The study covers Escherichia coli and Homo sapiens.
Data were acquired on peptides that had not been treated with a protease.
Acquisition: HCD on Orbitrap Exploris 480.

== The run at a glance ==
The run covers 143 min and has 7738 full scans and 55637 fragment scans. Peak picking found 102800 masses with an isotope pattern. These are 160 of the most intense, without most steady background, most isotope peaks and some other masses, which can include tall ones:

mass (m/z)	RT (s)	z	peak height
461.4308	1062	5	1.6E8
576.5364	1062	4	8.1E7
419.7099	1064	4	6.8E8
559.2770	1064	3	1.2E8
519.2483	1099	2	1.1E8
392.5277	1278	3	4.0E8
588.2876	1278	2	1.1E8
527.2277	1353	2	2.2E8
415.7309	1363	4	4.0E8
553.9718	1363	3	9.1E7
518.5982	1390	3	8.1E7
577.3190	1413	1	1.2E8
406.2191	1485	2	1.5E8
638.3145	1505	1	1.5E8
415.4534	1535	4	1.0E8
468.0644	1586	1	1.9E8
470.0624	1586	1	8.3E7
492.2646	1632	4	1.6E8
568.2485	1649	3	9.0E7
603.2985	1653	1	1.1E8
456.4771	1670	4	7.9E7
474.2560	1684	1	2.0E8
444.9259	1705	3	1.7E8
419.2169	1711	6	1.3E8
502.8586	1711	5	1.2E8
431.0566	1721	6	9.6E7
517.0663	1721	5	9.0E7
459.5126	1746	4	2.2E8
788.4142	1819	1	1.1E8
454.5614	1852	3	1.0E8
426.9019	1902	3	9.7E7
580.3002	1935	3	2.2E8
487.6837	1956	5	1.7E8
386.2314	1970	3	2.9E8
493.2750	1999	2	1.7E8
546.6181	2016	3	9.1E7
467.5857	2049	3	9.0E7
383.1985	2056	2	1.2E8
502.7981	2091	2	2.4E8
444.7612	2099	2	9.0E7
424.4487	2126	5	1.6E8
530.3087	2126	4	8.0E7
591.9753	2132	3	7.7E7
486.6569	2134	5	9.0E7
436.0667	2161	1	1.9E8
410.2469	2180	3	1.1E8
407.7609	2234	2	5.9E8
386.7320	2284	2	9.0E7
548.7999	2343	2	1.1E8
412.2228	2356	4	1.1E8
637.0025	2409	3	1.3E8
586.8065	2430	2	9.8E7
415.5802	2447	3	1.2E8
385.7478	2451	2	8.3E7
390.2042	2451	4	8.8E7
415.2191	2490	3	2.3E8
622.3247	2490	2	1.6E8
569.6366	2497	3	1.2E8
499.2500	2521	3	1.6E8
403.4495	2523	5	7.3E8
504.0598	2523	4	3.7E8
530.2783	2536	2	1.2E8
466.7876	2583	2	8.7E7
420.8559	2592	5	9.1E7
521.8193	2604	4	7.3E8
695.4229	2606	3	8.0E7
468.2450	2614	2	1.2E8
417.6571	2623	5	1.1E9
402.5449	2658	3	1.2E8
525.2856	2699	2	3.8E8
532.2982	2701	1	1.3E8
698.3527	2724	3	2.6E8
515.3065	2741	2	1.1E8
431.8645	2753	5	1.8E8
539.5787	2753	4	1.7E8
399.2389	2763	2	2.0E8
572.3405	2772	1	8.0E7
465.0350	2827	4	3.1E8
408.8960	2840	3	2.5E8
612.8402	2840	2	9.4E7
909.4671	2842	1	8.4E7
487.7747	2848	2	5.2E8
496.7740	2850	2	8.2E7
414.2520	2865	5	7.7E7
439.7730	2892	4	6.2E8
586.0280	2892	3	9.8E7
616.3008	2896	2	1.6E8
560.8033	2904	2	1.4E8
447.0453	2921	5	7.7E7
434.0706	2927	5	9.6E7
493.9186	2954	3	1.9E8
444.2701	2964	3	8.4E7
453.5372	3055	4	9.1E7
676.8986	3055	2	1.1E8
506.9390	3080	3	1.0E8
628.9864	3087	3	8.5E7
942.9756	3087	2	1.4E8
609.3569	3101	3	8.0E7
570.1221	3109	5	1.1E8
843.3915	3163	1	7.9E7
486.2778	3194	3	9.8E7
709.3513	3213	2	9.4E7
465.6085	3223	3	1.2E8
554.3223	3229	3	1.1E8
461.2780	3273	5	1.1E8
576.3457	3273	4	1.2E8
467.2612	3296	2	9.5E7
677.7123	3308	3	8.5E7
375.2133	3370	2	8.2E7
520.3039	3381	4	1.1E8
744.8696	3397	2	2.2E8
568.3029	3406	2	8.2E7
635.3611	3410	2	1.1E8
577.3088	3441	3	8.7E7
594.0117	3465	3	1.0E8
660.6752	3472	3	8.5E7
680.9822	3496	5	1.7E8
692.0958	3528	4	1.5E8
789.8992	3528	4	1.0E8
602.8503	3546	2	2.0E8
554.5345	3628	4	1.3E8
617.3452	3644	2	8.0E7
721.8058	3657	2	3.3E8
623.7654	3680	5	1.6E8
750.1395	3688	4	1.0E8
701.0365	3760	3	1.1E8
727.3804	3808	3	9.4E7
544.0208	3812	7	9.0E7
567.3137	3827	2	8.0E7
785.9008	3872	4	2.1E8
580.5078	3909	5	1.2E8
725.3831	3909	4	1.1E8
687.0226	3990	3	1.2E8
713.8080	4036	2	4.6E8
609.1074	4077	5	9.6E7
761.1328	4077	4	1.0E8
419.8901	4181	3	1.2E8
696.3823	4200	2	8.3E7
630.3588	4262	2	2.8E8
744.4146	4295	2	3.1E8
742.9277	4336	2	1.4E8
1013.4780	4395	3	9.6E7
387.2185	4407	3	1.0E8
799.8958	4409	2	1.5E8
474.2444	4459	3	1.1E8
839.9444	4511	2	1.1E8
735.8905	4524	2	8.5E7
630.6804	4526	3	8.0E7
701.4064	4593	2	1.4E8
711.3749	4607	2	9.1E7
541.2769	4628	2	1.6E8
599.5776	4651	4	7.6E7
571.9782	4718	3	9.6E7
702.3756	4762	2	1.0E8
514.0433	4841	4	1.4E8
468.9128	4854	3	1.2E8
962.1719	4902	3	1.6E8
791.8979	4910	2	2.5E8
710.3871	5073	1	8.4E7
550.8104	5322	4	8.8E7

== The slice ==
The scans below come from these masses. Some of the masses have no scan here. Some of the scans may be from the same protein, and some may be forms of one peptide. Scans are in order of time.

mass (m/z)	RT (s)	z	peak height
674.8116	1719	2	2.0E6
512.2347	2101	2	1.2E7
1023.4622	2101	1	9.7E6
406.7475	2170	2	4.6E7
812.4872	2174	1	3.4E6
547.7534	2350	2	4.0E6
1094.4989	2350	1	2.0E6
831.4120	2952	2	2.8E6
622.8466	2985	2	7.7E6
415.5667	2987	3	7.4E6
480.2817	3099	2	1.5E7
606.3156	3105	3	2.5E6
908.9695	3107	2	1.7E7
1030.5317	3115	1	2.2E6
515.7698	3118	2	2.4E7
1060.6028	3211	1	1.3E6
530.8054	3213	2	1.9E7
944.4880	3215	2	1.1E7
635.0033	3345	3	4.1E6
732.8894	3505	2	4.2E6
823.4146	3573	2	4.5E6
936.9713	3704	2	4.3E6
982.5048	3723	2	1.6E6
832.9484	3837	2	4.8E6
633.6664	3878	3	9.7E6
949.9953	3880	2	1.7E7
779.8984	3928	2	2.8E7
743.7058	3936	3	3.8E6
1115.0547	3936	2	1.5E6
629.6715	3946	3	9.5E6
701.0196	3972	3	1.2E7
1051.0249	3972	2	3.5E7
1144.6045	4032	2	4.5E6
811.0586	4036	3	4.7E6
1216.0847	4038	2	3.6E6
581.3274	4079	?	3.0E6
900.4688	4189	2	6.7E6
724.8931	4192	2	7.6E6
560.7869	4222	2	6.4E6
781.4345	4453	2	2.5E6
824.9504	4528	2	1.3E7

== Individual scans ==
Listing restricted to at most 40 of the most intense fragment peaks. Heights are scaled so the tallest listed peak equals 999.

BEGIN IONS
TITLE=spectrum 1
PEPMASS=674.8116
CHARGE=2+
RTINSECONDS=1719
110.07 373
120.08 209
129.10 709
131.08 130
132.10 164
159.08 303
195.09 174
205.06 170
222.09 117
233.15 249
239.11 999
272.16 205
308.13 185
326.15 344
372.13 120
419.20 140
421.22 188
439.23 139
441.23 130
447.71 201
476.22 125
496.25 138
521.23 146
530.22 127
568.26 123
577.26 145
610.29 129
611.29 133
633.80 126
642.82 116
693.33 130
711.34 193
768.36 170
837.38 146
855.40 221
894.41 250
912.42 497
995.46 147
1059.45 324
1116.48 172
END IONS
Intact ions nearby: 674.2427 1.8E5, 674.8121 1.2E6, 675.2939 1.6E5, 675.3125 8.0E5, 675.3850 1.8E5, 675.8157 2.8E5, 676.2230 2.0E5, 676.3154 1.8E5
Peak assignments:
m/z 110.07: imm H
m/z 131.08: int GT-CO
m/z 132.10: y1
m/z 159.08: int GT
m/z 205.06: int GM[+15.9949]
m/z 233.15: y2
m/z 239.11: b2
m/z 272.16: y3-H2O
m/z 308.13: b3-H2O
m/z 326.15: b3
m/z 419.20: y4-H2O
m/z 421.22: b4-H2O
m/z 439.23: b4
m/z 447.71: b11-H2O++
m/z 476.22: y5-H2O
m/z 496.25: b5
m/z 521.23: b12-H2O++
m/z 610.29: b7
m/z 693.33: b8-H2O
m/z 711.34: b8
m/z 768.36: b9
m/z 837.38: b10-H2O
m/z 855.40: b10
m/z 894.41: b11-H2O
m/z 912.42: b11
m/z 995.46: b12-CH4SO
m/z 1059.45: b12
m/z 1116.48: b13
Sequence: THSLGGGTGSGM[+15.9949]GTL [99%]
Source protein: Tubulin beta chain (TUBB, P07437) (or a close relative)

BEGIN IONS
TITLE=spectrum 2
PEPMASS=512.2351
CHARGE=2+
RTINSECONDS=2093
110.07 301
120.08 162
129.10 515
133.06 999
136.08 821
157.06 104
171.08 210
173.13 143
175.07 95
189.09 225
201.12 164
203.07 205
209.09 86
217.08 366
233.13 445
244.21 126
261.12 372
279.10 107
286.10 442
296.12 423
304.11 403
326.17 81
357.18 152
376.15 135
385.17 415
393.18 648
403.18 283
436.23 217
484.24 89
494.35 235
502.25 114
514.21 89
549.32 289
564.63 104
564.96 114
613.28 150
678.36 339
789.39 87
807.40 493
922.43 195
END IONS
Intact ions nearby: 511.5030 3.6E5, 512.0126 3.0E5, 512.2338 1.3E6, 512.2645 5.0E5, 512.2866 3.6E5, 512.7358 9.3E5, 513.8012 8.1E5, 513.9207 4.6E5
Peak assignments:
m/z 133.06: y1
m/z 136.08: imm Y
m/z 173.13: int TV-CO
m/z 175.07: a2
m/z 189.09: int DT-CO
m/z 201.12: int TV
m/z 203.07: b2
m/z 217.08: int DT
m/z 233.13: int PY-CO
m/z 261.12: int PY
m/z 279.10: y2-NH3
m/z 286.10: b3-H2O
m/z 296.12: y2
m/z 304.11: b3
m/z 326.17: int VEP
m/z 376.15: y3-NH3
m/z 385.17: b4-H2O
m/z 393.18: y3
m/z 403.18: b4
m/z 484.24: b5-H2O
m/z 502.25: b5
m/z 613.28: b6-H2O
Sequence: SDTVVEPYN [99%]
Source protein: Tubulin beta chain (TUBB, P07437) (or a close relative)

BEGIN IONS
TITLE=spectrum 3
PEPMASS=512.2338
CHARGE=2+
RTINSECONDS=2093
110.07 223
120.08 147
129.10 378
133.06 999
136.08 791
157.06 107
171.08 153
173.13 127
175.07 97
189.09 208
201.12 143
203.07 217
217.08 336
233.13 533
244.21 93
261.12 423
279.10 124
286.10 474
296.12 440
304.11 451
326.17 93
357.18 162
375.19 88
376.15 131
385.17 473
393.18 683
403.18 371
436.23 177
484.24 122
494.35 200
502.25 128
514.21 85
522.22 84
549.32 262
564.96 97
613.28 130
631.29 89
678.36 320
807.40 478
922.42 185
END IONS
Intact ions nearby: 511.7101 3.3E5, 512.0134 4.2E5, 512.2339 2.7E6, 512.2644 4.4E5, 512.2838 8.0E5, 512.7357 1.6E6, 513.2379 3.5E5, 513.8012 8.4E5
The same precursor as scan 2 and at about the same time. Recurring here: that scan's b2, b3, b4, b5, y1, y2 and y3.
Peak assignments:
m/z 133.06: y1
m/z 136.08: imm Y
m/z 173.13: int TV-CO
m/z 175.07: a2
m/z 189.09: int DT-CO
m/z 201.12: int TV
m/z 203.07: b2
m/z 217.08: int DT
m/z 233.13: int PY-CO
m/z 261.12: int PY
m/z 279.10: y2-NH3
m/z 286.10: b3-H2O
m/z 296.12: y2
m/z 304.11: b3
m/z 326.17: int VEP
m/z 375.19: a4
m/z 376.15: y3-NH3
m/z 385.17: b4-H2O
m/z 393.18: y3
m/z 403.18: b4
m/z 484.24: b5-H2O
m/z 502.25: b5
m/z 522.22: y4
m/z 613.28: b6-H2O
m/z 631.29: b6
Sequence: SDTVVEPYN [99%]
Source protein: Tubulin beta chain (TUBB, P07437) (or a close relative)

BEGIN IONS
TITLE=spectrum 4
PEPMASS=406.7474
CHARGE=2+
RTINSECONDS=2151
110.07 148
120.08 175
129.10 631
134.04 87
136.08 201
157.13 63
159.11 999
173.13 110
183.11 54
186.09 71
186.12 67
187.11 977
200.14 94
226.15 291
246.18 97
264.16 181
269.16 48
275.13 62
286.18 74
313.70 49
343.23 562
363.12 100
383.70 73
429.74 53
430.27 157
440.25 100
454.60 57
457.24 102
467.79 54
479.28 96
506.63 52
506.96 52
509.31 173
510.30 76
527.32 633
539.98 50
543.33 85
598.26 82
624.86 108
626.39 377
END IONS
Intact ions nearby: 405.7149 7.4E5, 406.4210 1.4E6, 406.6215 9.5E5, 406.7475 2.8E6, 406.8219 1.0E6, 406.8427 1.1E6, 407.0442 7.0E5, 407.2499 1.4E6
Peak assignments:
m/z 159.11: a2
m/z 187.11: b2
m/z 226.15: int PK
m/z 246.18: y2
m/z 264.16: y5++
m/z 286.18: b3
m/z 313.70: y6++
m/z 343.23: y3
m/z 430.27: y4
m/z 509.31: y5-H2O
m/z 527.32: y5
m/z 626.39: y6
Sequence: SVVPSPKV [90%]
Source protein: Tubulin beta chain (TUBB, P07437) (or a close relative)

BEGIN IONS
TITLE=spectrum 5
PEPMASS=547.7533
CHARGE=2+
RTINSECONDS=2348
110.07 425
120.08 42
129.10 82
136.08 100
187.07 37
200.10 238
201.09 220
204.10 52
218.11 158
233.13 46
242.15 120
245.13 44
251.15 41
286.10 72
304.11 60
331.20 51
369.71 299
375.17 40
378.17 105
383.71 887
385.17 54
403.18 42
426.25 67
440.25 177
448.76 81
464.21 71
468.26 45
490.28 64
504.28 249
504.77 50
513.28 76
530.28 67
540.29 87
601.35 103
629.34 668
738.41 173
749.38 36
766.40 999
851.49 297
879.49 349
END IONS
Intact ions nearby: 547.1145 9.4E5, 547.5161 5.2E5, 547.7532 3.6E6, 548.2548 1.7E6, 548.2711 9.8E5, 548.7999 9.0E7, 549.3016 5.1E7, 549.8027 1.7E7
Compared with scan 2, this peptide measures about 71.04 Da heavier. Shared peaks include scan 2's b3 and b4. Shifted by that mass: that scan's y1 to 204.10 (y2 here), y3 to 464.21 (y4 here).
Peak assignments:
m/z 136.08: imm Y
m/z 187.07: y2-NH3
m/z 204.10: y2
m/z 286.10: b3-H2O
m/z 304.11: b3
m/z 385.17: b4-H2O
m/z 403.18: b4
m/z 464.21: y4
Sequence: SDTVVEPYNA [90%]
Source protein: Tubulin beta chain (TUBB, P07437) (or a close relative)

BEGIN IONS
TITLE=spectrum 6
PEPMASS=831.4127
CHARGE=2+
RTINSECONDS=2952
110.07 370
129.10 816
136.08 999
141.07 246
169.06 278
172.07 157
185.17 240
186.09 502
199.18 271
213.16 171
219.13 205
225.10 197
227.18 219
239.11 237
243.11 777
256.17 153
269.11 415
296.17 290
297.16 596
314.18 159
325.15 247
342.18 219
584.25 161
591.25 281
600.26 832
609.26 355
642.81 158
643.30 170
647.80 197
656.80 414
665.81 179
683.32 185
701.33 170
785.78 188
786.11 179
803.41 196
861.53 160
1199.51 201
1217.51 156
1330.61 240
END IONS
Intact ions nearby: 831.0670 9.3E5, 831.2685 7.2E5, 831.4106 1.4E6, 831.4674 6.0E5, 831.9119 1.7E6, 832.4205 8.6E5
Peak assignments:
m/z 110.07: imm H
m/z 172.07: int GGG
m/z 219.13: y2
m/z 239.11: b2
m/z 600.26: b14-H2O++
m/z 609.26: b14++
m/z 656.80: b15-H2O++
m/z 665.81: b15++
m/z 1199.51: b14-H2O
m/z 1217.51: b14
m/z 1330.61: b15
Sequence: THSLGGGTGSGM[+15.9949]GTLLIS [30%]; else THSLGGGTGSGM[+15.9949]GTLLLS [30%]; else none of these [40%]
I/L variants: identical fragment masses.
Source protein: Tubulin beta chain (TUBB, P07437) (or a close relative), if the peptide is right

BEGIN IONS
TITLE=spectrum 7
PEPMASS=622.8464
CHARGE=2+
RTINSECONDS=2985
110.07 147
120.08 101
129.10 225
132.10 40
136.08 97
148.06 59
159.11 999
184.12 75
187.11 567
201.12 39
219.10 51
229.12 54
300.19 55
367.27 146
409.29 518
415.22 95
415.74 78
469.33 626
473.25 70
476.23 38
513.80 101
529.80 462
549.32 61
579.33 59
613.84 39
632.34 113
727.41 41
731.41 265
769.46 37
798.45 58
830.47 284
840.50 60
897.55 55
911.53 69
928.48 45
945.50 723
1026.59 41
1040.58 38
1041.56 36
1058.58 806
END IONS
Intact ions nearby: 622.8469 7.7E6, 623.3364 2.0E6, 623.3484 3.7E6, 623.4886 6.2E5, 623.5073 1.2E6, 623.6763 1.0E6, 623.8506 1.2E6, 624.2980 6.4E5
Peak assignments:
m/z 148.06: y1
m/z 159.11: a2
m/z 187.11: b2
m/z 201.12: int LD-CO
m/z 219.10: y2
m/z 229.12: int LD
m/z 300.19: b3
m/z 415.22: b4
m/z 415.74: y7++
m/z 473.25: y8++
m/z 476.23: y4
m/z 513.80: b9++
m/z 529.80: y9++
m/z 549.32: b10++
m/z 579.33: y10++
m/z 613.84: precursor-H2O++
m/z 632.34: y5
m/z 731.41: y6
m/z 769.46: b7
m/z 830.47: y7
m/z 897.55: b8
m/z 928.48: y8-NH3
m/z 945.50: y8
m/z 1026.59: b9
m/z 1040.58: y9-H2O
m/z 1041.56: y9-NH3
m/z 1058.58: y9
Sequence: SVLDVVRKEAE [99%]
Source protein: Tubulin beta chain (TUBB, P07437) (or a close relative)

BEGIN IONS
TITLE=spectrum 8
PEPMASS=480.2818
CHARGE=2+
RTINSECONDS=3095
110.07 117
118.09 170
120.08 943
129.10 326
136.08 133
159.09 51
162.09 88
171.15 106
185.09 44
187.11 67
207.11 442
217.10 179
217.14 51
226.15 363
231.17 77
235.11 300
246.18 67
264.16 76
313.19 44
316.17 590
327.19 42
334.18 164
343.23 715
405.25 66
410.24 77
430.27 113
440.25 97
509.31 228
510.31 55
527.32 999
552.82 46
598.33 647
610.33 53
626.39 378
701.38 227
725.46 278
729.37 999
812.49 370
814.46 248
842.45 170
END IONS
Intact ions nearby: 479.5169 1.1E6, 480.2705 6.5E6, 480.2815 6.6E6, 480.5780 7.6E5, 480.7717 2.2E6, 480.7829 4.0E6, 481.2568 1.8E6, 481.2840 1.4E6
Relative to scan 4, this peptide measures about 147.07 Da heavier. Shared peaks include scan 4's y2, y3, y4, y5, y5++ and y6. Moved by the same mass: that scan's b2 to 334.18 (b3 here).
Peak assignments:
m/z 118.09: y1
m/z 120.08: imm F
m/z 185.09: int PS
m/z 187.11: int SV
m/z 207.11: a2
m/z 217.10: b2-H2O
m/z 226.15: int PK
m/z 235.11: b2
m/z 246.18: y2
m/z 264.16: y5++
m/z 313.19: int SPK
m/z 316.17: b3-H2O
m/z 334.18: b3
m/z 343.23: y3
m/z 410.24: int PSPK
m/z 430.27: y4
m/z 509.31: y5-H2O
m/z 527.32: y5
m/z 626.39: y6
m/z 725.46: y7
m/z 812.49: y8
Sequence: FSVVPSPKV [99%]
Source protein: Tubulin beta chain (TUBB, P07437) (or a close relative)

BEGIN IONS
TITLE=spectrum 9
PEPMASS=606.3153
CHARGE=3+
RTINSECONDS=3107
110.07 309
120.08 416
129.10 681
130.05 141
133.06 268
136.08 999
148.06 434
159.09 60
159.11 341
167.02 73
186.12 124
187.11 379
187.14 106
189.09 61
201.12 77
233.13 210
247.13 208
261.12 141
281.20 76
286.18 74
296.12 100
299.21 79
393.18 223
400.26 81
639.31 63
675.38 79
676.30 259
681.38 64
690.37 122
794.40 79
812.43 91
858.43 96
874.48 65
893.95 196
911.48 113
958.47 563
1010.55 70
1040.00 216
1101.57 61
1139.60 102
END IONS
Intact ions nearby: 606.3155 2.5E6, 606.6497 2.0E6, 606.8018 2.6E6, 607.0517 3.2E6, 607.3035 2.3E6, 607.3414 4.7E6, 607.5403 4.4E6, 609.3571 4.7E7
Compared with scan 2, the neutral mass is about 793.47 Da heavier. Shared peaks include that scan's y1, y2 and y3.
Peak assignments:
m/z 133.06: y1
m/z 136.08: imm Y
m/z 159.11: a2
m/z 187.11: b2
m/z 286.18: b3
m/z 296.12: y2
m/z 393.18: y3
Sequence: SVVPSPKVSDTVVEPYN [85%]; else PSPKVSDTVVEPYNATL [5%]
The fragments do not clearly separate these candidates.
Source protein: Tubulin beta chain (TUBB, P07437) (or a close relative)

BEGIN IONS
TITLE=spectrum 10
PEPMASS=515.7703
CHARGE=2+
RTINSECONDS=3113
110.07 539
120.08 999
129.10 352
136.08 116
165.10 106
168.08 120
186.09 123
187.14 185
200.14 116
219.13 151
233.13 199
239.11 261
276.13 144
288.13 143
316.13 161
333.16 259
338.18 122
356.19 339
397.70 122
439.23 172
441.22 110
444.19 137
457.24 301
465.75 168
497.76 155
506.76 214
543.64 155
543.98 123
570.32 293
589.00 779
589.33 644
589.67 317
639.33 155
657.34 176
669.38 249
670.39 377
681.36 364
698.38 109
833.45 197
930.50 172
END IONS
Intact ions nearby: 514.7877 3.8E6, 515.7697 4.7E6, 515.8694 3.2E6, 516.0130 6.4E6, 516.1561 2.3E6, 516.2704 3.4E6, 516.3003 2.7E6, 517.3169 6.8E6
Peak assignments:
m/z 110.07: imm H
m/z 120.08: imm F
m/z 168.08: b2-H2O
m/z 186.09: b2
m/z 219.13: y2
m/z 239.11: int TH
m/z 276.13: int FQ
m/z 316.13: b3-NH3
m/z 333.16: b3
m/z 338.18: y3-H2O
m/z 356.19: y3
m/z 397.70: b7-H2O++
m/z 439.23: y4-H2O
m/z 441.22: b8-H2O++
m/z 444.19: b4-NH3
m/z 457.24: y4
m/z 506.76: precursor-H2O++
m/z 570.32: y5
m/z 657.34: b6-H2O
m/z 681.36: y6-NH3
m/z 698.38: y6
Sequence: QGFQLTHSL [99%]
Source protein: Tubulin beta chain (TUBB, P07437) (or a close relative)

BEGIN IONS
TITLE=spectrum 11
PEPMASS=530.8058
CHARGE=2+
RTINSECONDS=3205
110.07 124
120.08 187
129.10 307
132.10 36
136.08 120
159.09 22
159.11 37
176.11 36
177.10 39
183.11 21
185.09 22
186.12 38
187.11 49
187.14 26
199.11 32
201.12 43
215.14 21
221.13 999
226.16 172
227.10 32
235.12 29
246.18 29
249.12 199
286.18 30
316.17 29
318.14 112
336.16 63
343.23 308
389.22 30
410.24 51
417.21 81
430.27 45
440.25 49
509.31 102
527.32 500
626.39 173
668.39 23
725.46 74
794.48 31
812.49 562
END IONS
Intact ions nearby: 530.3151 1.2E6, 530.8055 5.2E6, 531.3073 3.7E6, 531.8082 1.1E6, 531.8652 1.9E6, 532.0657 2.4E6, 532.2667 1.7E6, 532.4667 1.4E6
Against scan 8, this peptide measures about 101.05 Da heavier. Recurring here: that scan's y2, y3, y4, y5, y6, y7 and y8. Moved by the same mass: that scan's b2 to 336.16 (b3 here).
Peak assignments:
m/z 120.08: imm F
m/z 159.11: int SV-CO
m/z 185.09: int PS
m/z 187.11: int SV
m/z 221.13: a2
m/z 226.16: int PK
m/z 246.18: y2
m/z 249.12: b2
m/z 286.18: int SVV
m/z 318.14: b3-H2O
m/z 336.16: b3
m/z 343.23: y3
m/z 410.24: int PSPK
m/z 417.21: b4-H2O
m/z 430.27: y4
m/z 509.31: y5-H2O
m/z 527.32: y5
m/z 626.39: y6
m/z 725.46: y7
m/z 794.48: y8-H2O
m/z 812.49: y8
Sequence: TFSVVPSPKV [99%]
Source protein: Tubulin beta chain (TUBB, P07437) (or a close relative)

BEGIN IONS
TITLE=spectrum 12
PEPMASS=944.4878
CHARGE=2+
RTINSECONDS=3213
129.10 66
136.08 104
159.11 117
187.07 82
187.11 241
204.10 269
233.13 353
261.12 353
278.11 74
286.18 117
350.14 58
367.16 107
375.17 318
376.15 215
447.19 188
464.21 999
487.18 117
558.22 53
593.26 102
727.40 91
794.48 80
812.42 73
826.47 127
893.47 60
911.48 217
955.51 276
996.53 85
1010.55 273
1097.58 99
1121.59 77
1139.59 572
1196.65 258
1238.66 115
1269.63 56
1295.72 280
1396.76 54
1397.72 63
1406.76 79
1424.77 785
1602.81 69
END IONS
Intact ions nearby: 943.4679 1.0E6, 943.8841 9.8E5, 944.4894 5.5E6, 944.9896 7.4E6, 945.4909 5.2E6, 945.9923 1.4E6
Against scan 9, this peptide measures about 71.04 Da heavier. Recurring here: scan 9's b2 and b3. Moved by the same mass: scan 9's y1 to 204.10 (y2 here), y2 to 367.16 (y3 here), y3 to 464.21 (y4 here).
Peak assignments:
m/z 136.08: imm Y
m/z 159.11: a2
m/z 187.07: y2-NH3
m/z 187.11: b2
m/z 204.10: y2
m/z 233.13: int PY-CO
m/z 261.12: int PY
m/z 278.11: int YN
m/z 286.18: b3
m/z 350.14: y3-NH3
m/z 367.16: y3
m/z 375.17: int PYN
m/z 447.19: y4-NH3
m/z 464.21: y4
m/z 593.26: y5
m/z 794.48: b8
m/z 996.53: b10
m/z 1097.58: b11
m/z 1196.65: b12
m/z 1295.72: b13
m/z 1396.76: a14
m/z 1406.76: b14-H2O
m/z 1424.77: b14
m/z 1602.81: y15
Sequence: SVVPSPKVSDTVVEPYNA [99%]
Source protein: Tubulin beta chain (TUBB, P07437) (or a close relative)

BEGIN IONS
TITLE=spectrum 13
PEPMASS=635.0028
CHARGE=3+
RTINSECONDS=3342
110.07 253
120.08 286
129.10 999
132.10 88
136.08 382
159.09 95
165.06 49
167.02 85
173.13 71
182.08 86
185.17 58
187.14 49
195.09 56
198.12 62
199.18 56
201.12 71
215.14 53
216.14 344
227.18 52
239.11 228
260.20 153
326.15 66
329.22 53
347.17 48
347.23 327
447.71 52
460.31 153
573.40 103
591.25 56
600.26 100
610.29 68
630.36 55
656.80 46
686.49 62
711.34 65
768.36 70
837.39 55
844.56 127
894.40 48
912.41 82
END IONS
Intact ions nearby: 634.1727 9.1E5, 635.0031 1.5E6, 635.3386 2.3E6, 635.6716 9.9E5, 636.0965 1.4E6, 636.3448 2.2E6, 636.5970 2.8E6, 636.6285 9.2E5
Peak assignments:
m/z 110.07: imm H
m/z 132.10: y1
m/z 173.13: int SL-CO
m/z 187.14: int TL-CO
m/z 198.12: int SK-H2O
m/z 199.18: int LL-CO
m/z 201.12: int SL
m/z 215.14: int TL
m/z 216.14: int SK
m/z 227.18: int LL
m/z 239.11: b2
m/z 260.20: y2
m/z 326.15: b3
m/z 329.22: y3-H2O
m/z 347.17: b8-H2O++
m/z 347.23: y3
m/z 447.71: b11-H2O++
m/z 460.31: y4
m/z 573.40: y5
m/z 600.26: b14-H2O++
m/z 610.29: b7
m/z 656.80: b15-H2O++
m/z 686.49: y6
m/z 711.34: b8
m/z 768.36: b9
m/z 837.39: b10-H2O
m/z 844.56: y8
m/z 894.40: b11-H2O
m/z 912.41: b11
Sequence: THSLGGGTGSGM[+15.9949]GTLLISKI [50%]; else THSLGGGTGSGM[+15.9949]GTLLLSKI [50%]
I/L variants: identical fragment masses.
Source protein: Tubulin beta chain (TUBB, P07437) (or a close relative)

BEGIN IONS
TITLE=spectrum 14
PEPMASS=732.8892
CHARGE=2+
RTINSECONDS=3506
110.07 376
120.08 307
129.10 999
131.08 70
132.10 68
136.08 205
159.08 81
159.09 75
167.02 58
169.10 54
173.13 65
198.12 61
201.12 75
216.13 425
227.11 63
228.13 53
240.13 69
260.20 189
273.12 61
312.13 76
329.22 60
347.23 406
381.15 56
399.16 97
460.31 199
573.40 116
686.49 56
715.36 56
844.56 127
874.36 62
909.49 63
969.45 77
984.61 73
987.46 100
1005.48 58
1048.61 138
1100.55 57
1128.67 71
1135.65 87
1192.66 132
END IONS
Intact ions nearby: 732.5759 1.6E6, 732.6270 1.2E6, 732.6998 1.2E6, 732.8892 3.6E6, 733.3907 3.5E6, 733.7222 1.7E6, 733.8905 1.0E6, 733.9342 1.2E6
Peak assignments:
m/z 132.10: y1
m/z 260.20: y2
m/z 273.12: b4
m/z 312.13: b5-H2O
m/z 329.22: y3-H2O
m/z 347.23: y3
m/z 399.16: b6-H2O
m/z 460.31: y4
m/z 573.40: y5
m/z 686.49: y6
m/z 844.56: y8
m/z 874.36: b11-H2O
m/z 984.61: y10-CH4SO
m/z 987.46: b12-H2O
m/z 1005.48: b12
m/z 1048.61: y10
m/z 1100.55: b13-H2O
m/z 1128.67: y12-CH4SO
m/z 1135.65: y11
m/z 1192.66: y12
Sequence: GGGTGSGM[+15.9949]GTLLISKI [50%]; else GGGTGSGM[+15.9949]GTLLLSKI [50%]
I/L variants: identical fragment masses.
Source protein: Tubulin beta chain (TUBB, P07437) (or a close relative)

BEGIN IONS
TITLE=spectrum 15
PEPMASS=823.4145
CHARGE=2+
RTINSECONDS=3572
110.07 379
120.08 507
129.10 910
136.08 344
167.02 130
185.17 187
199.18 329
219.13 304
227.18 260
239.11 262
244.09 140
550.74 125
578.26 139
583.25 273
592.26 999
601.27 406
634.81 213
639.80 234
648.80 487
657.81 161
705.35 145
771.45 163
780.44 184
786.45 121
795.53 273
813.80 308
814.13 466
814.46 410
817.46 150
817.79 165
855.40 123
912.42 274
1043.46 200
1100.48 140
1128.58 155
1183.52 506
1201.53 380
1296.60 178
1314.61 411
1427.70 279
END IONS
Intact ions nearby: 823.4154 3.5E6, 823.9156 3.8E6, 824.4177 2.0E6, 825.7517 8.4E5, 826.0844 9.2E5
Peak assignments:
m/z 110.07: imm H
m/z 199.18: int LL-CO
m/z 219.13: y2
m/z 227.18: int LL
m/z 239.11: b2
m/z 550.74: b13++
m/z 592.26: b14-H2O++
m/z 601.27: b14++
m/z 648.80: b15-H2O++
m/z 657.81: b15++
m/z 705.35: b16-H2O++
m/z 855.40: b10
m/z 912.42: b11
m/z 1043.46: b12
m/z 1100.48: b13
m/z 1183.52: b14-H2O
m/z 1201.53: b14
m/z 1296.60: b15-H2O
m/z 1314.61: b15
m/z 1427.70: b16
Sequence: THSLGGGTGSGMGTLLIS [45%]; else THSLGGGTGSGMGTLLLS [45%]
I/L variants: identical fragment masses.
Source protein: Tubulin beta chain (TUBB, P07437) (or a close relative)

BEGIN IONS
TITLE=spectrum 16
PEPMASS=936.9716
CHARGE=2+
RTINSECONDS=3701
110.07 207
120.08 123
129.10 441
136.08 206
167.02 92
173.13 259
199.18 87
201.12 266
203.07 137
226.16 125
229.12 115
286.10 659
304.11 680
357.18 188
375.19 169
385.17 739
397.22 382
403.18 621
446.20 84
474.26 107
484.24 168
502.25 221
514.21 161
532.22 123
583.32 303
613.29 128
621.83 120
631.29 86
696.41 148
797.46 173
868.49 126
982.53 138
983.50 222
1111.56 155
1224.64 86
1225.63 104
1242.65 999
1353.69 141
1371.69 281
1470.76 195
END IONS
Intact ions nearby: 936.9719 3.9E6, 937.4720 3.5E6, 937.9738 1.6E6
Relative to scan 5, the neutral mass is about 778.44 Da heavier. Recurring here: that scan's b3 and b4. Shifted by that mass: that scan's y2 to 982.53 (y9 here), y4 to 1242.65 (y11 here).
Peak assignments:
m/z 110.07: imm H
m/z 136.08: imm Y
m/z 173.13: int TV-CO
m/z 201.12: int TV
m/z 203.07: b2
m/z 229.12: int VE
m/z 286.10: b3-H2O
m/z 304.11: b3
m/z 375.19: a4
m/z 385.17: b4-H2O
m/z 397.22: y3
m/z 403.18: b4
m/z 446.20: int PYNA
m/z 474.26: a5
m/z 484.24: b5-H2O
m/z 502.25: b5
m/z 583.32: y5
m/z 613.29: b6-H2O
m/z 621.83: y11++
m/z 631.29: b6
m/z 696.41: y6
m/z 797.46: y7
m/z 868.49: y8
m/z 982.53: y9
m/z 1224.64: y11-H2O
m/z 1225.63: y11-NH3
m/z 1242.65: y11
m/z 1353.69: y12-H2O
m/z 1371.69: y12
m/z 1470.76: y13
Sequence: SDTVVEPYNATLSVHQL [99%]
Source protein: Tubulin beta chain (TUBB, P07437) (or a close relative)

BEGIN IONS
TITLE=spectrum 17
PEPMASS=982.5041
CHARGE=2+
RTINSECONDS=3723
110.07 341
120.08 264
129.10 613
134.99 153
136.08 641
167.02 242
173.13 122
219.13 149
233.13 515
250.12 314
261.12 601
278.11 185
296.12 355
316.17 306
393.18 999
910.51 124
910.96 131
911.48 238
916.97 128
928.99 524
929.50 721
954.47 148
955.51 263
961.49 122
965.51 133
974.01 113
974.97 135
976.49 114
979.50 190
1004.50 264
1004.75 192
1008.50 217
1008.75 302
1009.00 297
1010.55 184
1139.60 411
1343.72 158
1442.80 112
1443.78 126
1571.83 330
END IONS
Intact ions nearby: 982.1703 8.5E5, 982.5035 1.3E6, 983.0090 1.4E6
Relative to scan 2, the neutral mass is about 940.54 Da heavier. Recurring here: that scan's y2 and y3. Shifted by that mass: scan 2's b4 to 1343.72 (b13 here), b5 to 1442.80 (b14 here).
Peak assignments:
m/z 120.08: imm F
m/z 136.08: imm Y
m/z 278.11: y2-H2O
m/z 296.12: y2
m/z 316.17: b3-H2O
m/z 393.18: y3
m/z 1343.72: b13
m/z 1442.80: b14
m/z 1571.83: b15
Sequence: FSVVPSPKVSDTVVEPYN [60%]; else none of these [40%]
Source protein: Tubulin beta chain (TUBB, P07437) (or a close relative), if the peptide is right

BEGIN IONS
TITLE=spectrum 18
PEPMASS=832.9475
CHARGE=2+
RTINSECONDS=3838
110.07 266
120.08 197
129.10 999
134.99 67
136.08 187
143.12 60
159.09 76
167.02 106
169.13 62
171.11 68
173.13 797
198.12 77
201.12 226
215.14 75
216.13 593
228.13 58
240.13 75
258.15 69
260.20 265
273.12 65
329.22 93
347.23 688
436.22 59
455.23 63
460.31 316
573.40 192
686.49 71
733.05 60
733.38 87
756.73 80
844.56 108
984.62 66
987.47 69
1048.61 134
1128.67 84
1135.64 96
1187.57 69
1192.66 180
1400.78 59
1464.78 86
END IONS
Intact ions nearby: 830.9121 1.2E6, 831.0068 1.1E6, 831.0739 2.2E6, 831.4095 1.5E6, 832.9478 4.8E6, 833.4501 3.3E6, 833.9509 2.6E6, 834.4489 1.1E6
Peak assignments:
m/z 143.12: int LG-CO
m/z 171.11: int LG
m/z 173.13: a2
m/z 198.12: int SK-H2O
m/z 201.12: b2
m/z 215.14: int TL
m/z 216.13: int SK
m/z 228.13: int LGG
m/z 240.13: b3-H2O
m/z 258.15: b3
m/z 260.20: y2
m/z 273.12: int GGGT
m/z 329.22: y3-H2O
m/z 347.23: y3
m/z 455.23: b6-H2O
m/z 460.31: y4
m/z 573.40: y5
m/z 686.49: y6
m/z 1048.61: y10
m/z 1128.67: y12-CH4SO
m/z 1135.64: y11
m/z 1187.57: b14-H2O
m/z 1192.66: y12
m/z 1400.78: y16-CH4SO
m/z 1464.78: y16
Sequence: SLGGGTGSGM[+15.9949]GTLLISKI [50%]; else SLGGGTGSGM[+15.9949]GTLLLSKI [50%]
I/L variants: identical fragment masses.
Source protein: Tubulin beta chain (TUBB, P07437) (or a close relative)

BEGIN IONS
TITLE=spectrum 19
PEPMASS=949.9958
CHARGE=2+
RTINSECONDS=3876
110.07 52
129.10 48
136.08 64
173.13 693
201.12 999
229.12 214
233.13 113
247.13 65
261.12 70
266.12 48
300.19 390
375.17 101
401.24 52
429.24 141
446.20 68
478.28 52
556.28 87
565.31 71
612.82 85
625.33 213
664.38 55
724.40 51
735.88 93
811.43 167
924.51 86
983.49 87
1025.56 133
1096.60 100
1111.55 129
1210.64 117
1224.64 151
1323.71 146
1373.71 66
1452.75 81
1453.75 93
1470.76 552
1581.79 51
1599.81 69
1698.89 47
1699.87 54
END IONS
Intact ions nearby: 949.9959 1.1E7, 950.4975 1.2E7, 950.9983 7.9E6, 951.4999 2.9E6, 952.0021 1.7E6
Peak assignments:
m/z 110.07: imm H
m/z 136.08: imm Y
m/z 173.13: a2
m/z 201.12: b2
m/z 229.12: y2-H2O
m/z 233.13: int PY-CO
m/z 247.13: y2
m/z 261.12: int PY
m/z 266.12: int HQ
m/z 300.19: b3
m/z 375.17: int PYN
m/z 401.24: a4
m/z 429.24: b4
m/z 446.20: int PYNA
m/z 478.28: int VHQL
m/z 625.33: y5
m/z 724.40: y6
m/z 735.88: y13++
m/z 811.43: y7
m/z 924.51: y8
m/z 1025.56: y9
m/z 1096.60: y10
m/z 1210.64: y11
m/z 1373.71: y12
m/z 1452.75: y13-H2O
m/z 1453.75: y13-NH3
m/z 1470.76: y13
m/z 1581.79: y14-H2O
m/z 1599.81: y14
m/z 1698.89: y15
Sequence: TVVEPYNATLSVHQLVE [99%]
Source protein: Tubulin beta chain (TUBB, P07437) (or a close relative)

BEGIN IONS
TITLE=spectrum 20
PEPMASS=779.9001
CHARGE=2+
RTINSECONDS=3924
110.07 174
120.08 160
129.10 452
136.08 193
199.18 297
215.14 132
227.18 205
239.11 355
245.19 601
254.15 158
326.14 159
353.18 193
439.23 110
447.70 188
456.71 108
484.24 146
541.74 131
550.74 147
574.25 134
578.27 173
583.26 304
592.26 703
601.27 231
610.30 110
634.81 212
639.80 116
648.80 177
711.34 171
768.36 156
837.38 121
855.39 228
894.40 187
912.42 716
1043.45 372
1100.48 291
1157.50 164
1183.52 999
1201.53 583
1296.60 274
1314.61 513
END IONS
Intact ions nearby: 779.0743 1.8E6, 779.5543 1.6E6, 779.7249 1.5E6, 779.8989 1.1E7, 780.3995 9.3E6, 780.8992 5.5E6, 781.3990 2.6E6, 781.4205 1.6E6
Peak assignments:
m/z 110.07: imm H
m/z 215.14: int TL
m/z 227.18: y2-H2O
m/z 239.11: b2
m/z 245.19: y2
m/z 326.14: b3
m/z 439.23: b4
m/z 447.70: b11-H2O++
m/z 456.71: b11++
m/z 541.74: b13-H2O++
m/z 550.74: b13++
m/z 592.26: b14-H2O++
m/z 601.27: b14++
m/z 610.30: b7
m/z 648.80: b15-H2O++
m/z 711.34: b8
m/z 768.36: b9
m/z 837.38: b10-H2O
m/z 855.39: b10
m/z 894.40: b11-H2O
m/z 912.42: b11
m/z 1043.45: b12
m/z 1100.48: b13
m/z 1183.52: b14-H2O
m/z 1201.53: b14
m/z 1296.60: b15-H2O
m/z 1314.61: b15
Sequence: THSLGGGTGSGMGTLLI [50%]; else THSLGGGTGSGMGTLLL [50%]
I/L variants: identical fragment masses.
Source protein: Tubulin beta chain (TUBB, P07437) (or a close relative)

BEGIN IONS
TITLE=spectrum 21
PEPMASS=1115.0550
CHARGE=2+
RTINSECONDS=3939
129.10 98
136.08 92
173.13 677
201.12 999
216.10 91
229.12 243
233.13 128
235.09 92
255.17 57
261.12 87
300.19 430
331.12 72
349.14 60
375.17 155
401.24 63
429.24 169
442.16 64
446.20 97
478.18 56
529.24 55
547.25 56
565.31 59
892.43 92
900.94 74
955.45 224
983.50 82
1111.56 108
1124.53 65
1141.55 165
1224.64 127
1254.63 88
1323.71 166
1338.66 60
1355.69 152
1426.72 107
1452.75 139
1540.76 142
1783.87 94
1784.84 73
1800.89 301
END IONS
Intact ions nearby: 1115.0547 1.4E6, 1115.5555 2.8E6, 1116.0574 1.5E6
Relative to scan 19, this peptide measures about 330.12 Da heavier. Shared peaks include scan 19's b2, b3 and b4. Moved by the same mass: that scan's y5 to 955.45 (y8 here), y7 to 1141.55 (y10 here), y8 to 1254.63 (y11 here), y9 to 1355.69 (y12 here), y10 to 1426.72 (y13 here).
Peak assignments:
m/z 136.08: imm Y
m/z 173.13: a2
m/z 201.12: b2
m/z 216.10: int NT
m/z 229.12: int VE
m/z 233.13: int PY-CO
m/z 235.09: y2
m/z 261.12: int PY
m/z 300.19: b3
m/z 331.12: y3-H2O
m/z 349.14: y3
m/z 375.17: int PYN
m/z 401.24: a4
m/z 429.24: b4
m/z 446.20: int PYNA
m/z 478.18: y4
m/z 547.25: int PYNAT
m/z 892.43: y16-NH3++
m/z 900.94: y16++
m/z 955.45: y8
m/z 1124.53: y10-NH3
m/z 1141.55: y10
m/z 1254.63: y11
m/z 1338.66: y12-NH3
m/z 1355.69: y12
m/z 1426.72: y13
m/z 1540.76: y14
m/z 1800.89: y16
Sequence: TVVEPYNATLSVHQLVENTD [99%]
Source protein: Tubulin beta chain (TUBB, P07437) (or a close relative)

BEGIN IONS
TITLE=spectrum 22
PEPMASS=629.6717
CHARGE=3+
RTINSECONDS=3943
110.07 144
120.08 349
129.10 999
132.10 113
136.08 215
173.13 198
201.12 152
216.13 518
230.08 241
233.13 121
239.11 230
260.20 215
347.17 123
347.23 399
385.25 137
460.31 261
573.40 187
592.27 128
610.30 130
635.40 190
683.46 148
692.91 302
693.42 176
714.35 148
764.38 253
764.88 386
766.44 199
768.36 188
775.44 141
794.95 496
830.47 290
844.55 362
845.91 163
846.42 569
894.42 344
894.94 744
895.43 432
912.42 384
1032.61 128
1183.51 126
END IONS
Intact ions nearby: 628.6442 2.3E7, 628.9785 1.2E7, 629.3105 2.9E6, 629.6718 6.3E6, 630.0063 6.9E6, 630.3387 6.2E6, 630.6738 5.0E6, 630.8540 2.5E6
Peak assignments:
m/z 110.07: imm H
m/z 132.10: y1
m/z 239.11: b2
m/z 260.20: y2
m/z 347.17: b8-H2O++
m/z 347.23: y3
m/z 385.25: int GTLL
m/z 460.31: y4
m/z 573.40: y5
m/z 592.27: b14-H2O++
m/z 610.30: b7
m/z 714.35: b16++
m/z 768.36: b9
m/z 844.55: y8
m/z 912.42: b11
m/z 1032.61: y10
m/z 1183.51: b14-H2O
Sequence: THSLGGGTGSGMGTLLISKI [50%]; else THSLGGGTGSGMGTLLLSKI [50%]
I/L variants: identical fragment masses.
Source protein: Tubulin beta chain (TUBB, P07437) (or a close relative)

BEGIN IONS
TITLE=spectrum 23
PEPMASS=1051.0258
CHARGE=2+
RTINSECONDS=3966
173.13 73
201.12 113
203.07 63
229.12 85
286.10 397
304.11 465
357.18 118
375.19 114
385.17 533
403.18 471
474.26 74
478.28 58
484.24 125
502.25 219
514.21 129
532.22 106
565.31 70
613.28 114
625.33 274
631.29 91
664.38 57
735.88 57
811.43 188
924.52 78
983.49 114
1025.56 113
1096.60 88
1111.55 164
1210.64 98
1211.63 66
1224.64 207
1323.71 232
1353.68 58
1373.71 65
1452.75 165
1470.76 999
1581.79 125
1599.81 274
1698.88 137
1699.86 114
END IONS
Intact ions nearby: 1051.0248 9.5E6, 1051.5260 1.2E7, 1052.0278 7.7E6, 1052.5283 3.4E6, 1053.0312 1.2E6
Compared with scan 19, the neutral mass is about 202.06 Da heavier. Recurring here: that scan's y9, y10, y11, y12, y13, y13++, y14 and y15. Moved by the same mass: scan 19's b2 to 403.18 (b4 here), b3 to 502.25 (b5 here), b4 to 631.29 (b6 here).
Peak assignments:
m/z 173.13: int TV-CO
m/z 201.12: int TV
m/z 203.07: b2
m/z 229.12: y2-H2O
m/z 286.10: b3-H2O
m/z 304.11: b3
m/z 375.19: a4
m/z 385.17: b4-H2O
m/z 403.18: b4
m/z 474.26: a5
m/z 478.28: int VHQL
m/z 484.24: b5-H2O
m/z 502.25: b5
m/z 613.28: b6-H2O
m/z 625.33: y5
m/z 631.29: b6
m/z 735.88: y13++
m/z 811.43: y7
m/z 924.52: y8
m/z 1025.56: y9
m/z 1096.60: y10
m/z 1210.64: y11
m/z 1373.71: y12
m/z 1452.75: y13-H2O
m/z 1470.76: y13
m/z 1581.79: y14-H2O
m/z 1599.81: y14
m/z 1698.88: y15
Sequence: SDTVVEPYNATLSVHQLVE [98%]
Source protein: Tubulin beta chain (TUBB, P07437) (or a close relative)

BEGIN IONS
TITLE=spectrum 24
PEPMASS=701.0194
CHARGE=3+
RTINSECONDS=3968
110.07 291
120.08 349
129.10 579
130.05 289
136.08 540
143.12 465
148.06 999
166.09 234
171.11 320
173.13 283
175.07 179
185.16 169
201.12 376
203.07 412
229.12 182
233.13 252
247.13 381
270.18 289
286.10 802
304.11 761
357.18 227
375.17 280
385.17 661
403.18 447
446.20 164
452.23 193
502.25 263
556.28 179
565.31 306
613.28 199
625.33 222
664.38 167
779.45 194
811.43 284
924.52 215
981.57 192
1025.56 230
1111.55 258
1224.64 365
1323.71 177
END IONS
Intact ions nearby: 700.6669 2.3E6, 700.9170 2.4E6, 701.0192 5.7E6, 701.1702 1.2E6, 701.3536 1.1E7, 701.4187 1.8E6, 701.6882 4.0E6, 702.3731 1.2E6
The same neutral mass as scan 23, in a different charge state and at about the same time. The peaks in common include that scan's b2, b3, b4, b5, y5, y7, y8 and y9.
Peak assignments:
m/z 110.07: imm H
m/z 130.05: y1-H2O
m/z 136.08: imm Y
m/z 148.06: y1
m/z 173.13: int TV-CO
m/z 175.07: a2
m/z 201.12: int TV
m/z 203.07: b2
m/z 229.12: y2-H2O
m/z 247.13: y2
m/z 286.10: b3-H2O
m/z 304.11: b3
m/z 375.17: int PYN
m/z 385.17: b4-H2O
m/z 403.18: b4
m/z 446.20: int PYNA
m/z 452.23: int SVHQ
m/z 502.25: b5
m/z 613.28: b6-H2O
m/z 625.33: y5
m/z 811.43: y7
m/z 924.52: y8
m/z 1025.56: y9
Sequence: SDTVVEPYNATLSVHQLVE [99%]
Source protein: Tubulin beta chain (TUBB, P07437) (or a close relative)

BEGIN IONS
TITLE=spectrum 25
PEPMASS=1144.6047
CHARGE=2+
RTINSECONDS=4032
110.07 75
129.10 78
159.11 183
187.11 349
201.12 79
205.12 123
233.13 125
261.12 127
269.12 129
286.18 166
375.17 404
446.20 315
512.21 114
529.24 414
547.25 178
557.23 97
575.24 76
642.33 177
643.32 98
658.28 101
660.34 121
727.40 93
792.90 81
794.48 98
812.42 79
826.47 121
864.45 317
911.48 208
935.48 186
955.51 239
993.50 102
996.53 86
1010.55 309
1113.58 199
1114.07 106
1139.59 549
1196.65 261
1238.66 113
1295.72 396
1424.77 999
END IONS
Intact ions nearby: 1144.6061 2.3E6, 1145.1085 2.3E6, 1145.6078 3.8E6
Against scan 12, this peptide measures about 400.23 Da heavier. The peaks in common include scan 12's b2, b3, b8, b10, b12, b13 and b14. Moved by the same mass: scan 12's y4 to 864.45 (y8 here).
Peak assignments:
m/z 159.11: a2
m/z 187.11: b2
m/z 201.12: int TV
m/z 205.12: y2
m/z 233.13: int PY-CO
m/z 261.12: int PY
m/z 286.18: b3
m/z 375.17: int PYN
m/z 446.20: int PYNA
m/z 547.25: int PYNAT
m/z 660.34: int PYNATL
m/z 794.48: b8
m/z 864.45: y8
m/z 935.48: b18++
m/z 996.53: b10
m/z 1196.65: b12
m/z 1295.72: b13
m/z 1424.77: b14
Sequence: SVVPSPKVSDTVVEPYNATLSV [90%]
Source protein: Tubulin beta chain (TUBB, P07437) (or a close relative)

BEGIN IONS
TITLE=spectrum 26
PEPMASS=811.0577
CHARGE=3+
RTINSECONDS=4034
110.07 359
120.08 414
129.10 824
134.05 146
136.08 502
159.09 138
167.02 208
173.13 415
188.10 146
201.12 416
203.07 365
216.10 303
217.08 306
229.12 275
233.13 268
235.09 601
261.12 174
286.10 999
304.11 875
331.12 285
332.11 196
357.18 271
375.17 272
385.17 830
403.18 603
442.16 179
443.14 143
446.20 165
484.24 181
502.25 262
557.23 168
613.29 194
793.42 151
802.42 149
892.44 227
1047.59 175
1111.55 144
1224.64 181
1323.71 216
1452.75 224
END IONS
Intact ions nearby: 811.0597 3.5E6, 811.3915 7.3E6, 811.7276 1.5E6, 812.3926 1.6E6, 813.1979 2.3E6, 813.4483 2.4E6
Relative to scan 21, this peptide measures about 202.06 Da heavier. Shared peaks include scan 21's y2. Shifted by that mass: scan 21's b2 to 403.18 (b4 here), b3 to 502.25 (b5 here).
Peak assignments:
m/z 110.07: imm H
m/z 134.05: y1
m/z 136.08: imm Y
m/z 173.13: int TV-CO
m/z 188.10: int NT-CO
m/z 201.12: int TV
m/z 203.07: b2
m/z 216.10: int NT
m/z 217.08: y2-H2O
m/z 229.12: int VE
m/z 233.13: int PY-CO
m/z 235.09: y2
m/z 261.12: int PY
m/z 286.10: b3-H2O
m/z 304.11: b3
m/z 331.12: y3-H2O
m/z 332.11: y3-NH3
m/z 375.17: int PYN
m/z 385.17: b4-H2O
m/z 403.18: b4
m/z 446.20: int PYNA
m/z 484.24: b5-H2O
m/z 502.25: b5
m/z 613.29: b6-H2O
m/z 892.44: y16-NH3++
Sequence: SDTVVEPYNATLSVHQLVENTD [90%]
Source protein: Tubulin beta chain (TUBB, P07437) (or a close relative)

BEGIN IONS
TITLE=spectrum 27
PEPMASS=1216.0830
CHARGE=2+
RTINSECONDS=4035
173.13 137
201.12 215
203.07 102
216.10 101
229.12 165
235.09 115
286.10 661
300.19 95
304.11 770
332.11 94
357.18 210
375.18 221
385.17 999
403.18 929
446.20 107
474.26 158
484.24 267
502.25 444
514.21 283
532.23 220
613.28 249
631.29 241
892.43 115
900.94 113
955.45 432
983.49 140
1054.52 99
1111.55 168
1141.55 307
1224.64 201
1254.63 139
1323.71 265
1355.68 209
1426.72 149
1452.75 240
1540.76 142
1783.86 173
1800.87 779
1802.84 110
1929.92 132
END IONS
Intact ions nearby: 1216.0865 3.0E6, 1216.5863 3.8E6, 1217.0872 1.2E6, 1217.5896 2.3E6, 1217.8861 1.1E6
The same neutral mass as scan 26, in a different charge state and at about the same time. The peaks in common include scan 26's b2, b3, b4, b5 and y2.
Peak assignments:
m/z 173.13: int TV-CO
m/z 201.12: int TV
m/z 203.07: b2
m/z 216.10: int NT
m/z 229.12: int VE
m/z 235.09: y2
m/z 286.10: b3-H2O
m/z 300.19: int TVV
m/z 304.11: b3
m/z 332.11: y3-NH3
m/z 375.18: a4
m/z 385.17: b4-H2O
m/z 403.18: b4
m/z 446.20: int PYNA
m/z 474.26: a5
m/z 484.24: b5-H2O
m/z 502.25: b5
m/z 613.28: b6-H2O
m/z 631.29: b6
m/z 892.43: y16-NH3++
m/z 900.94: y16++
m/z 955.45: y8
m/z 1054.52: y9
m/z 1141.55: y10
m/z 1254.63: y11
m/z 1355.68: y12
m/z 1426.72: y13
m/z 1540.76: y14
m/z 1783.86: y16-NH3
m/z 1800.87: y16
m/z 1929.92: y17
Sequence: SDTVVEPYNATLSVHQLVENTD [99%]
Source protein: Tubulin beta chain (TUBB, P07437) (or a close relative)

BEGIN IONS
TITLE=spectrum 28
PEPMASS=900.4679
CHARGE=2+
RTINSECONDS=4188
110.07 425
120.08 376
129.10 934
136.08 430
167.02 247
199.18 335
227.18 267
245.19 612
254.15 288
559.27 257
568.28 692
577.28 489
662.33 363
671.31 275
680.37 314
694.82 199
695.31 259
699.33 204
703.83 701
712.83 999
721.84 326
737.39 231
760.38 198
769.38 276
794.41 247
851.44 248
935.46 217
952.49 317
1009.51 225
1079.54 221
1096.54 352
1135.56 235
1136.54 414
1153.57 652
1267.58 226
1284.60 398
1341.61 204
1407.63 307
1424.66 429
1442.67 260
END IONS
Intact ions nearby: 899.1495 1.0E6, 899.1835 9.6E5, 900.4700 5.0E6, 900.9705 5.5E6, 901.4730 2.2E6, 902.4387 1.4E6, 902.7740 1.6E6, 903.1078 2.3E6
Peak assignments:
m/z 110.07: imm H
m/z 227.18: y2-H2O
m/z 245.19: y2
m/z 568.28: b13-H2O++
m/z 577.28: b13++
m/z 671.31: b15++
m/z 680.37: b6
m/z 712.83: b16-H2O++
m/z 721.84: b16++
m/z 737.39: b7
m/z 769.38: b17-H2O++
m/z 794.41: b8
m/z 851.44: b9
m/z 935.46: b10-NH3
m/z 952.49: b10
m/z 1009.51: b11
m/z 1096.54: b12
m/z 1135.56: b13-H2O
m/z 1136.54: b13-NH3
m/z 1153.57: b13
m/z 1267.58: b14-NH3
m/z 1284.60: b14
m/z 1341.61: b15
m/z 1424.66: b16-H2O
m/z 1442.67: b16
Sequence: QLTHSLGGGTGSGMGTLLI [50%]; else QLTHSLGGGTGSGMGTLLL [50%]
I/L variants: identical fragment masses.
Source protein: Tubulin beta chain (TUBB, P07437) (or a close relative)

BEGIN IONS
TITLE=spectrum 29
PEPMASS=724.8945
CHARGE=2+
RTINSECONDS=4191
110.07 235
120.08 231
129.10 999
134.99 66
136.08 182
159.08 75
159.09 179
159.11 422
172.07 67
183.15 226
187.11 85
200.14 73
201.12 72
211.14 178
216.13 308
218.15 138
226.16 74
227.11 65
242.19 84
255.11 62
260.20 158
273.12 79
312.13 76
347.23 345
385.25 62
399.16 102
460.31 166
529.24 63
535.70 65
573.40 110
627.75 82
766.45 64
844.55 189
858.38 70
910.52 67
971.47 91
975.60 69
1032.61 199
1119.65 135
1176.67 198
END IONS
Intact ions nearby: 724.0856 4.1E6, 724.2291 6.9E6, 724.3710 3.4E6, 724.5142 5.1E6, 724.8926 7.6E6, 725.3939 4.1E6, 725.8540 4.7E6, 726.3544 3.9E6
Peak assignments:
m/z 172.07: b3
m/z 242.19: y2-H2O
m/z 255.11: b4-H2O
m/z 260.20: y2
m/z 273.12: b4
m/z 312.13: b5-H2O
m/z 347.23: y3
m/z 385.25: int GTLL
m/z 399.16: b6-H2O
m/z 460.31: y4
m/z 573.40: y5
m/z 844.55: y8
m/z 858.38: b11-H2O
m/z 971.47: b12-H2O
m/z 975.60: y9
m/z 1032.61: y10
m/z 1119.65: y11
m/z 1176.67: y12
Sequence: GGGTGSGMGTLLISKI [50%]; else GGGTGSGMGTLLLSKI [50%]
I/L variants: identical fragment masses.
Source protein: Tubulin beta chain (TUBB, P07437) (or a close relative)

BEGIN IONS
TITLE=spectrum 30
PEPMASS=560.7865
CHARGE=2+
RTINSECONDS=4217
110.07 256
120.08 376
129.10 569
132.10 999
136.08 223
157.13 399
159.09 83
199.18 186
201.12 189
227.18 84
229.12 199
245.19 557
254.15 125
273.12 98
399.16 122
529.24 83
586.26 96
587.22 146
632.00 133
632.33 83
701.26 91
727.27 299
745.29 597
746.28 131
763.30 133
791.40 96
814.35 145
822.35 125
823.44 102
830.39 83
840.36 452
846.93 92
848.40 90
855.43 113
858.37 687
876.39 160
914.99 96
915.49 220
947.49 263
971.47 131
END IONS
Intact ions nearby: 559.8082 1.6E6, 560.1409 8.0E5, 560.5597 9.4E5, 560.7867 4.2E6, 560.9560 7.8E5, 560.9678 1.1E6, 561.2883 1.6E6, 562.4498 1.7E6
Peak assignments:
m/z 132.10: y1
m/z 227.18: y2-H2O
m/z 245.19: y2
m/z 273.12: b4
m/z 399.16: b6-H2O
m/z 587.22: b8-H2O
m/z 745.29: b10-H2O
m/z 763.30: b10
m/z 858.37: b11-H2O
m/z 876.39: b11
m/z 971.47: b12-H2O
Sequence: GGGTGSGMGTLLI [45%]; else GGGTGSGMGTLLL [45%]
I/L variants: identical fragment masses.
Source protein: Tubulin beta chain (TUBB, P07437) (or a close relative)

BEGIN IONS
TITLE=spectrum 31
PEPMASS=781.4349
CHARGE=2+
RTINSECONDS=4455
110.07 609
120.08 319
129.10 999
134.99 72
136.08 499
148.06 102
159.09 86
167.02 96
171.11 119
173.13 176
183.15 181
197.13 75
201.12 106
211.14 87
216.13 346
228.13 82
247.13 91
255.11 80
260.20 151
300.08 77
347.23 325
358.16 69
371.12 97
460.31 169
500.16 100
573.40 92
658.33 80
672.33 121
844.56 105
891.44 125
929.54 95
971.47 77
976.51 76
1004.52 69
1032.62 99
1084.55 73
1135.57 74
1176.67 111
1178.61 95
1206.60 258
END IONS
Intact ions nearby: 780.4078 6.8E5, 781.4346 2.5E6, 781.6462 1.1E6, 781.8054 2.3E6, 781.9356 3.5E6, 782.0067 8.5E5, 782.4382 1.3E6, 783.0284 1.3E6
Peak assignments:
m/z 171.11: b2
m/z 228.13: b3
m/z 260.20: y2
m/z 347.23: y3
m/z 460.31: y4
m/z 573.40: y5
m/z 971.47: b12-H2O
m/z 1032.62: y10
m/z 1084.55: b13-H2O
m/z 1176.67: y12
Sequence: LGGGTGSGMGTLLISKI [50%]; else LGGGTGSGMGTLLLSKI [50%]
I/L variants: identical fragment masses.
Source protein: Tubulin beta chain (TUBB, P07437) (or a close relative)

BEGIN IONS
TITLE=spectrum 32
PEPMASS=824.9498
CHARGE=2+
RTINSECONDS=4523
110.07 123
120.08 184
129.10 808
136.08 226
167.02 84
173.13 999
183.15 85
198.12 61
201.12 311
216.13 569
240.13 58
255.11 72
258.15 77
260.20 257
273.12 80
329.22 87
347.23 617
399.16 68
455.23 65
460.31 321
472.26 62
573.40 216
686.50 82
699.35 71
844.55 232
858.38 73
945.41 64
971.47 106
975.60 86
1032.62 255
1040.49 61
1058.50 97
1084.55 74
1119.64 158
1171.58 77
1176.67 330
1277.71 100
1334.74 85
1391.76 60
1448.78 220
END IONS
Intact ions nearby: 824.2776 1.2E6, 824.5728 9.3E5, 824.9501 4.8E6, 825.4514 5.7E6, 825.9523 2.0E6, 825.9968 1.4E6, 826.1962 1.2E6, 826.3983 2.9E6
Peak assignments:
m/z 173.13: a2
m/z 198.12: int SK-H2O
m/z 201.12: b2
m/z 216.13: int SK
m/z 240.13: b3-H2O
m/z 258.15: b3
m/z 260.20: y2
m/z 273.12: int GGGT
m/z 329.22: y3-H2O
m/z 347.23: y3
m/z 455.23: b6-H2O
m/z 460.31: y4
m/z 573.40: y5
m/z 844.55: y8
m/z 945.41: b12-H2O
m/z 975.60: y9
m/z 1032.62: y10
m/z 1058.50: b13-H2O
m/z 1119.64: y11
m/z 1171.58: b14-H2O
m/z 1176.67: y12
m/z 1277.71: y13
m/z 1334.74: y14
m/z 1391.76: y15
m/z 1448.78: y16
Sequence: SLGGGTGSGMGTLLISKI [50%]; else SLGGGTGSGMGTLLLSKI [50%]
I/L variants: identical fragment masses.
Source protein: Tubulin beta chain (TUBB, P07437) (or a close relative)

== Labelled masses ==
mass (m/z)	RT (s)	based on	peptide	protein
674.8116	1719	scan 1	THSLGGGTGSGM[+15.9949]GTL	TUBB (or a close relative)
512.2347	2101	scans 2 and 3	SDTVVEPYN	TUBB (or a close relative)
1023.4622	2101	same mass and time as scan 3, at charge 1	SDTVVEPYN	TUBB (or a close relative)
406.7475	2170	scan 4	SVVPSPKV	TUBB (or a close relative)
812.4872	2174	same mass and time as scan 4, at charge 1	SVVPSPKV	TUBB (or a close relative)
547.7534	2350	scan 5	SDTVVEPYNA	TUBB (or a close relative)
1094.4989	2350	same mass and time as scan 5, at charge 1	SDTVVEPYNA	TUBB (or a close relative)
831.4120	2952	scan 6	THSLGGGTGSGM[+15.9949]GTLLIS (only a guess)	TUBB (or a close relative), if the peptide is right
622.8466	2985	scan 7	SVLDVVRKEAE	TUBB (or a close relative)
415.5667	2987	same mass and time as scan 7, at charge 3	SVLDVVRKEAE	TUBB (or a close relative)
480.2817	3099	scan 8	FSVVPSPKV	TUBB (or a close relative)
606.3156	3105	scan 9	SVVPSPKVSDTVVEPYN	TUBB (or a close relative)
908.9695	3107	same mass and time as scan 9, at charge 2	SVVPSPKVSDTVVEPYN	TUBB (or a close relative)
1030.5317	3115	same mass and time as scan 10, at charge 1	QGFQLTHSL	TUBB (or a close relative)
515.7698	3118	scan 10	QGFQLTHSL	TUBB (or a close relative)
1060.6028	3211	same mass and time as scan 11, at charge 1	TFSVVPSPKV	TUBB (or a close relative)
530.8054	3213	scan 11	TFSVVPSPKV	TUBB (or a close relative)
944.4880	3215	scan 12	SVVPSPKVSDTVVEPYNA	TUBB (or a close relative)
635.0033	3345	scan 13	THSLGGGTGSGM[+15.9949]GTLLISKI (I or L uncertain)	TUBB (or a close relative)
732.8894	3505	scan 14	GGGTGSGM[+15.9949]GTLLISKI (I or L uncertain)	TUBB (or a close relative)
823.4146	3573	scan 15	THSLGGGTGSGMGTLLIS (I or L uncertain)	TUBB (or a close relative)
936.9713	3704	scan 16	SDTVVEPYNATLSVHQL	TUBB (or a close relative)
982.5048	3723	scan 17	FSVVPSPKVSDTVVEPYN (uncertain)	TUBB (or a close relative), if the peptide is right
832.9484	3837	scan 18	SLGGGTGSGM[+15.9949]GTLLISKI (I or L uncertain)	TUBB (or a close relative)
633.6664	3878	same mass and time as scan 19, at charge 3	TVVEPYNATLSVHQLVE	TUBB (or a close relative)
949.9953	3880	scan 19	TVVEPYNATLSVHQLVE	TUBB (or a close relative)
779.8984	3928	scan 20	THSLGGGTGSGMGTLLI (I or L uncertain)	TUBB (or a close relative)
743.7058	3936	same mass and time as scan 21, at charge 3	TVVEPYNATLSVHQLVENTD	TUBB (or a close relative)
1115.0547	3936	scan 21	TVVEPYNATLSVHQLVENTD	TUBB (or a close relative)
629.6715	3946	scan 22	THSLGGGTGSGMGTLLISKI (I or L uncertain)	TUBB (or a close relative)
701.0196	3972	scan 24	SDTVVEPYNATLSVHQLVE	TUBB (or a close relative)
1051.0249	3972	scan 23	SDTVVEPYNATLSVHQLVE	TUBB (or a close relative)
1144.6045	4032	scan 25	SVVPSPKVSDTVVEPYNATLSV	TUBB (or a close relative)
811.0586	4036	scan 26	SDTVVEPYNATLSVHQLVENTD	TUBB (or a close relative)
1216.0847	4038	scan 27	SDTVVEPYNATLSVHQLVENTD	TUBB (or a close relative)
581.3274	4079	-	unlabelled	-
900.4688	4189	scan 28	QLTHSLGGGTGSGMGTLLI (I or L uncertain)	TUBB (or a close relative)
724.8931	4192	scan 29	GGGTGSGMGTLLISKI (I or L uncertain)	TUBB (or a close relative)
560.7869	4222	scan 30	GGGTGSGMGTLLI (I or L uncertain)	TUBB (or a close relative)
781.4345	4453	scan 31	LGGGTGSGMGTLLISKI (I or L uncertain)	TUBB (or a close relative)
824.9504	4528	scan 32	SLGGGTGSGMGTLLISKI (I or L uncertain)	TUBB (or a close relative)

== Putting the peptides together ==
- Scans 1, 2, 3, 4, 5, 7, 8, 9, 10, 11, 12, 13, 14, 15, 16, 18, 19, 20, 21, 22, 23, 24, 25, 26, 27, 28, 29, 30, 31 and 32: 24 peptides of Tubulin beta chain (TUBB, P07437). These scans cover residues 115-125, 131-155 and 166-197 of its 444 residues. Each could also come from a close relative. Scans 6 and 17 may belong here too.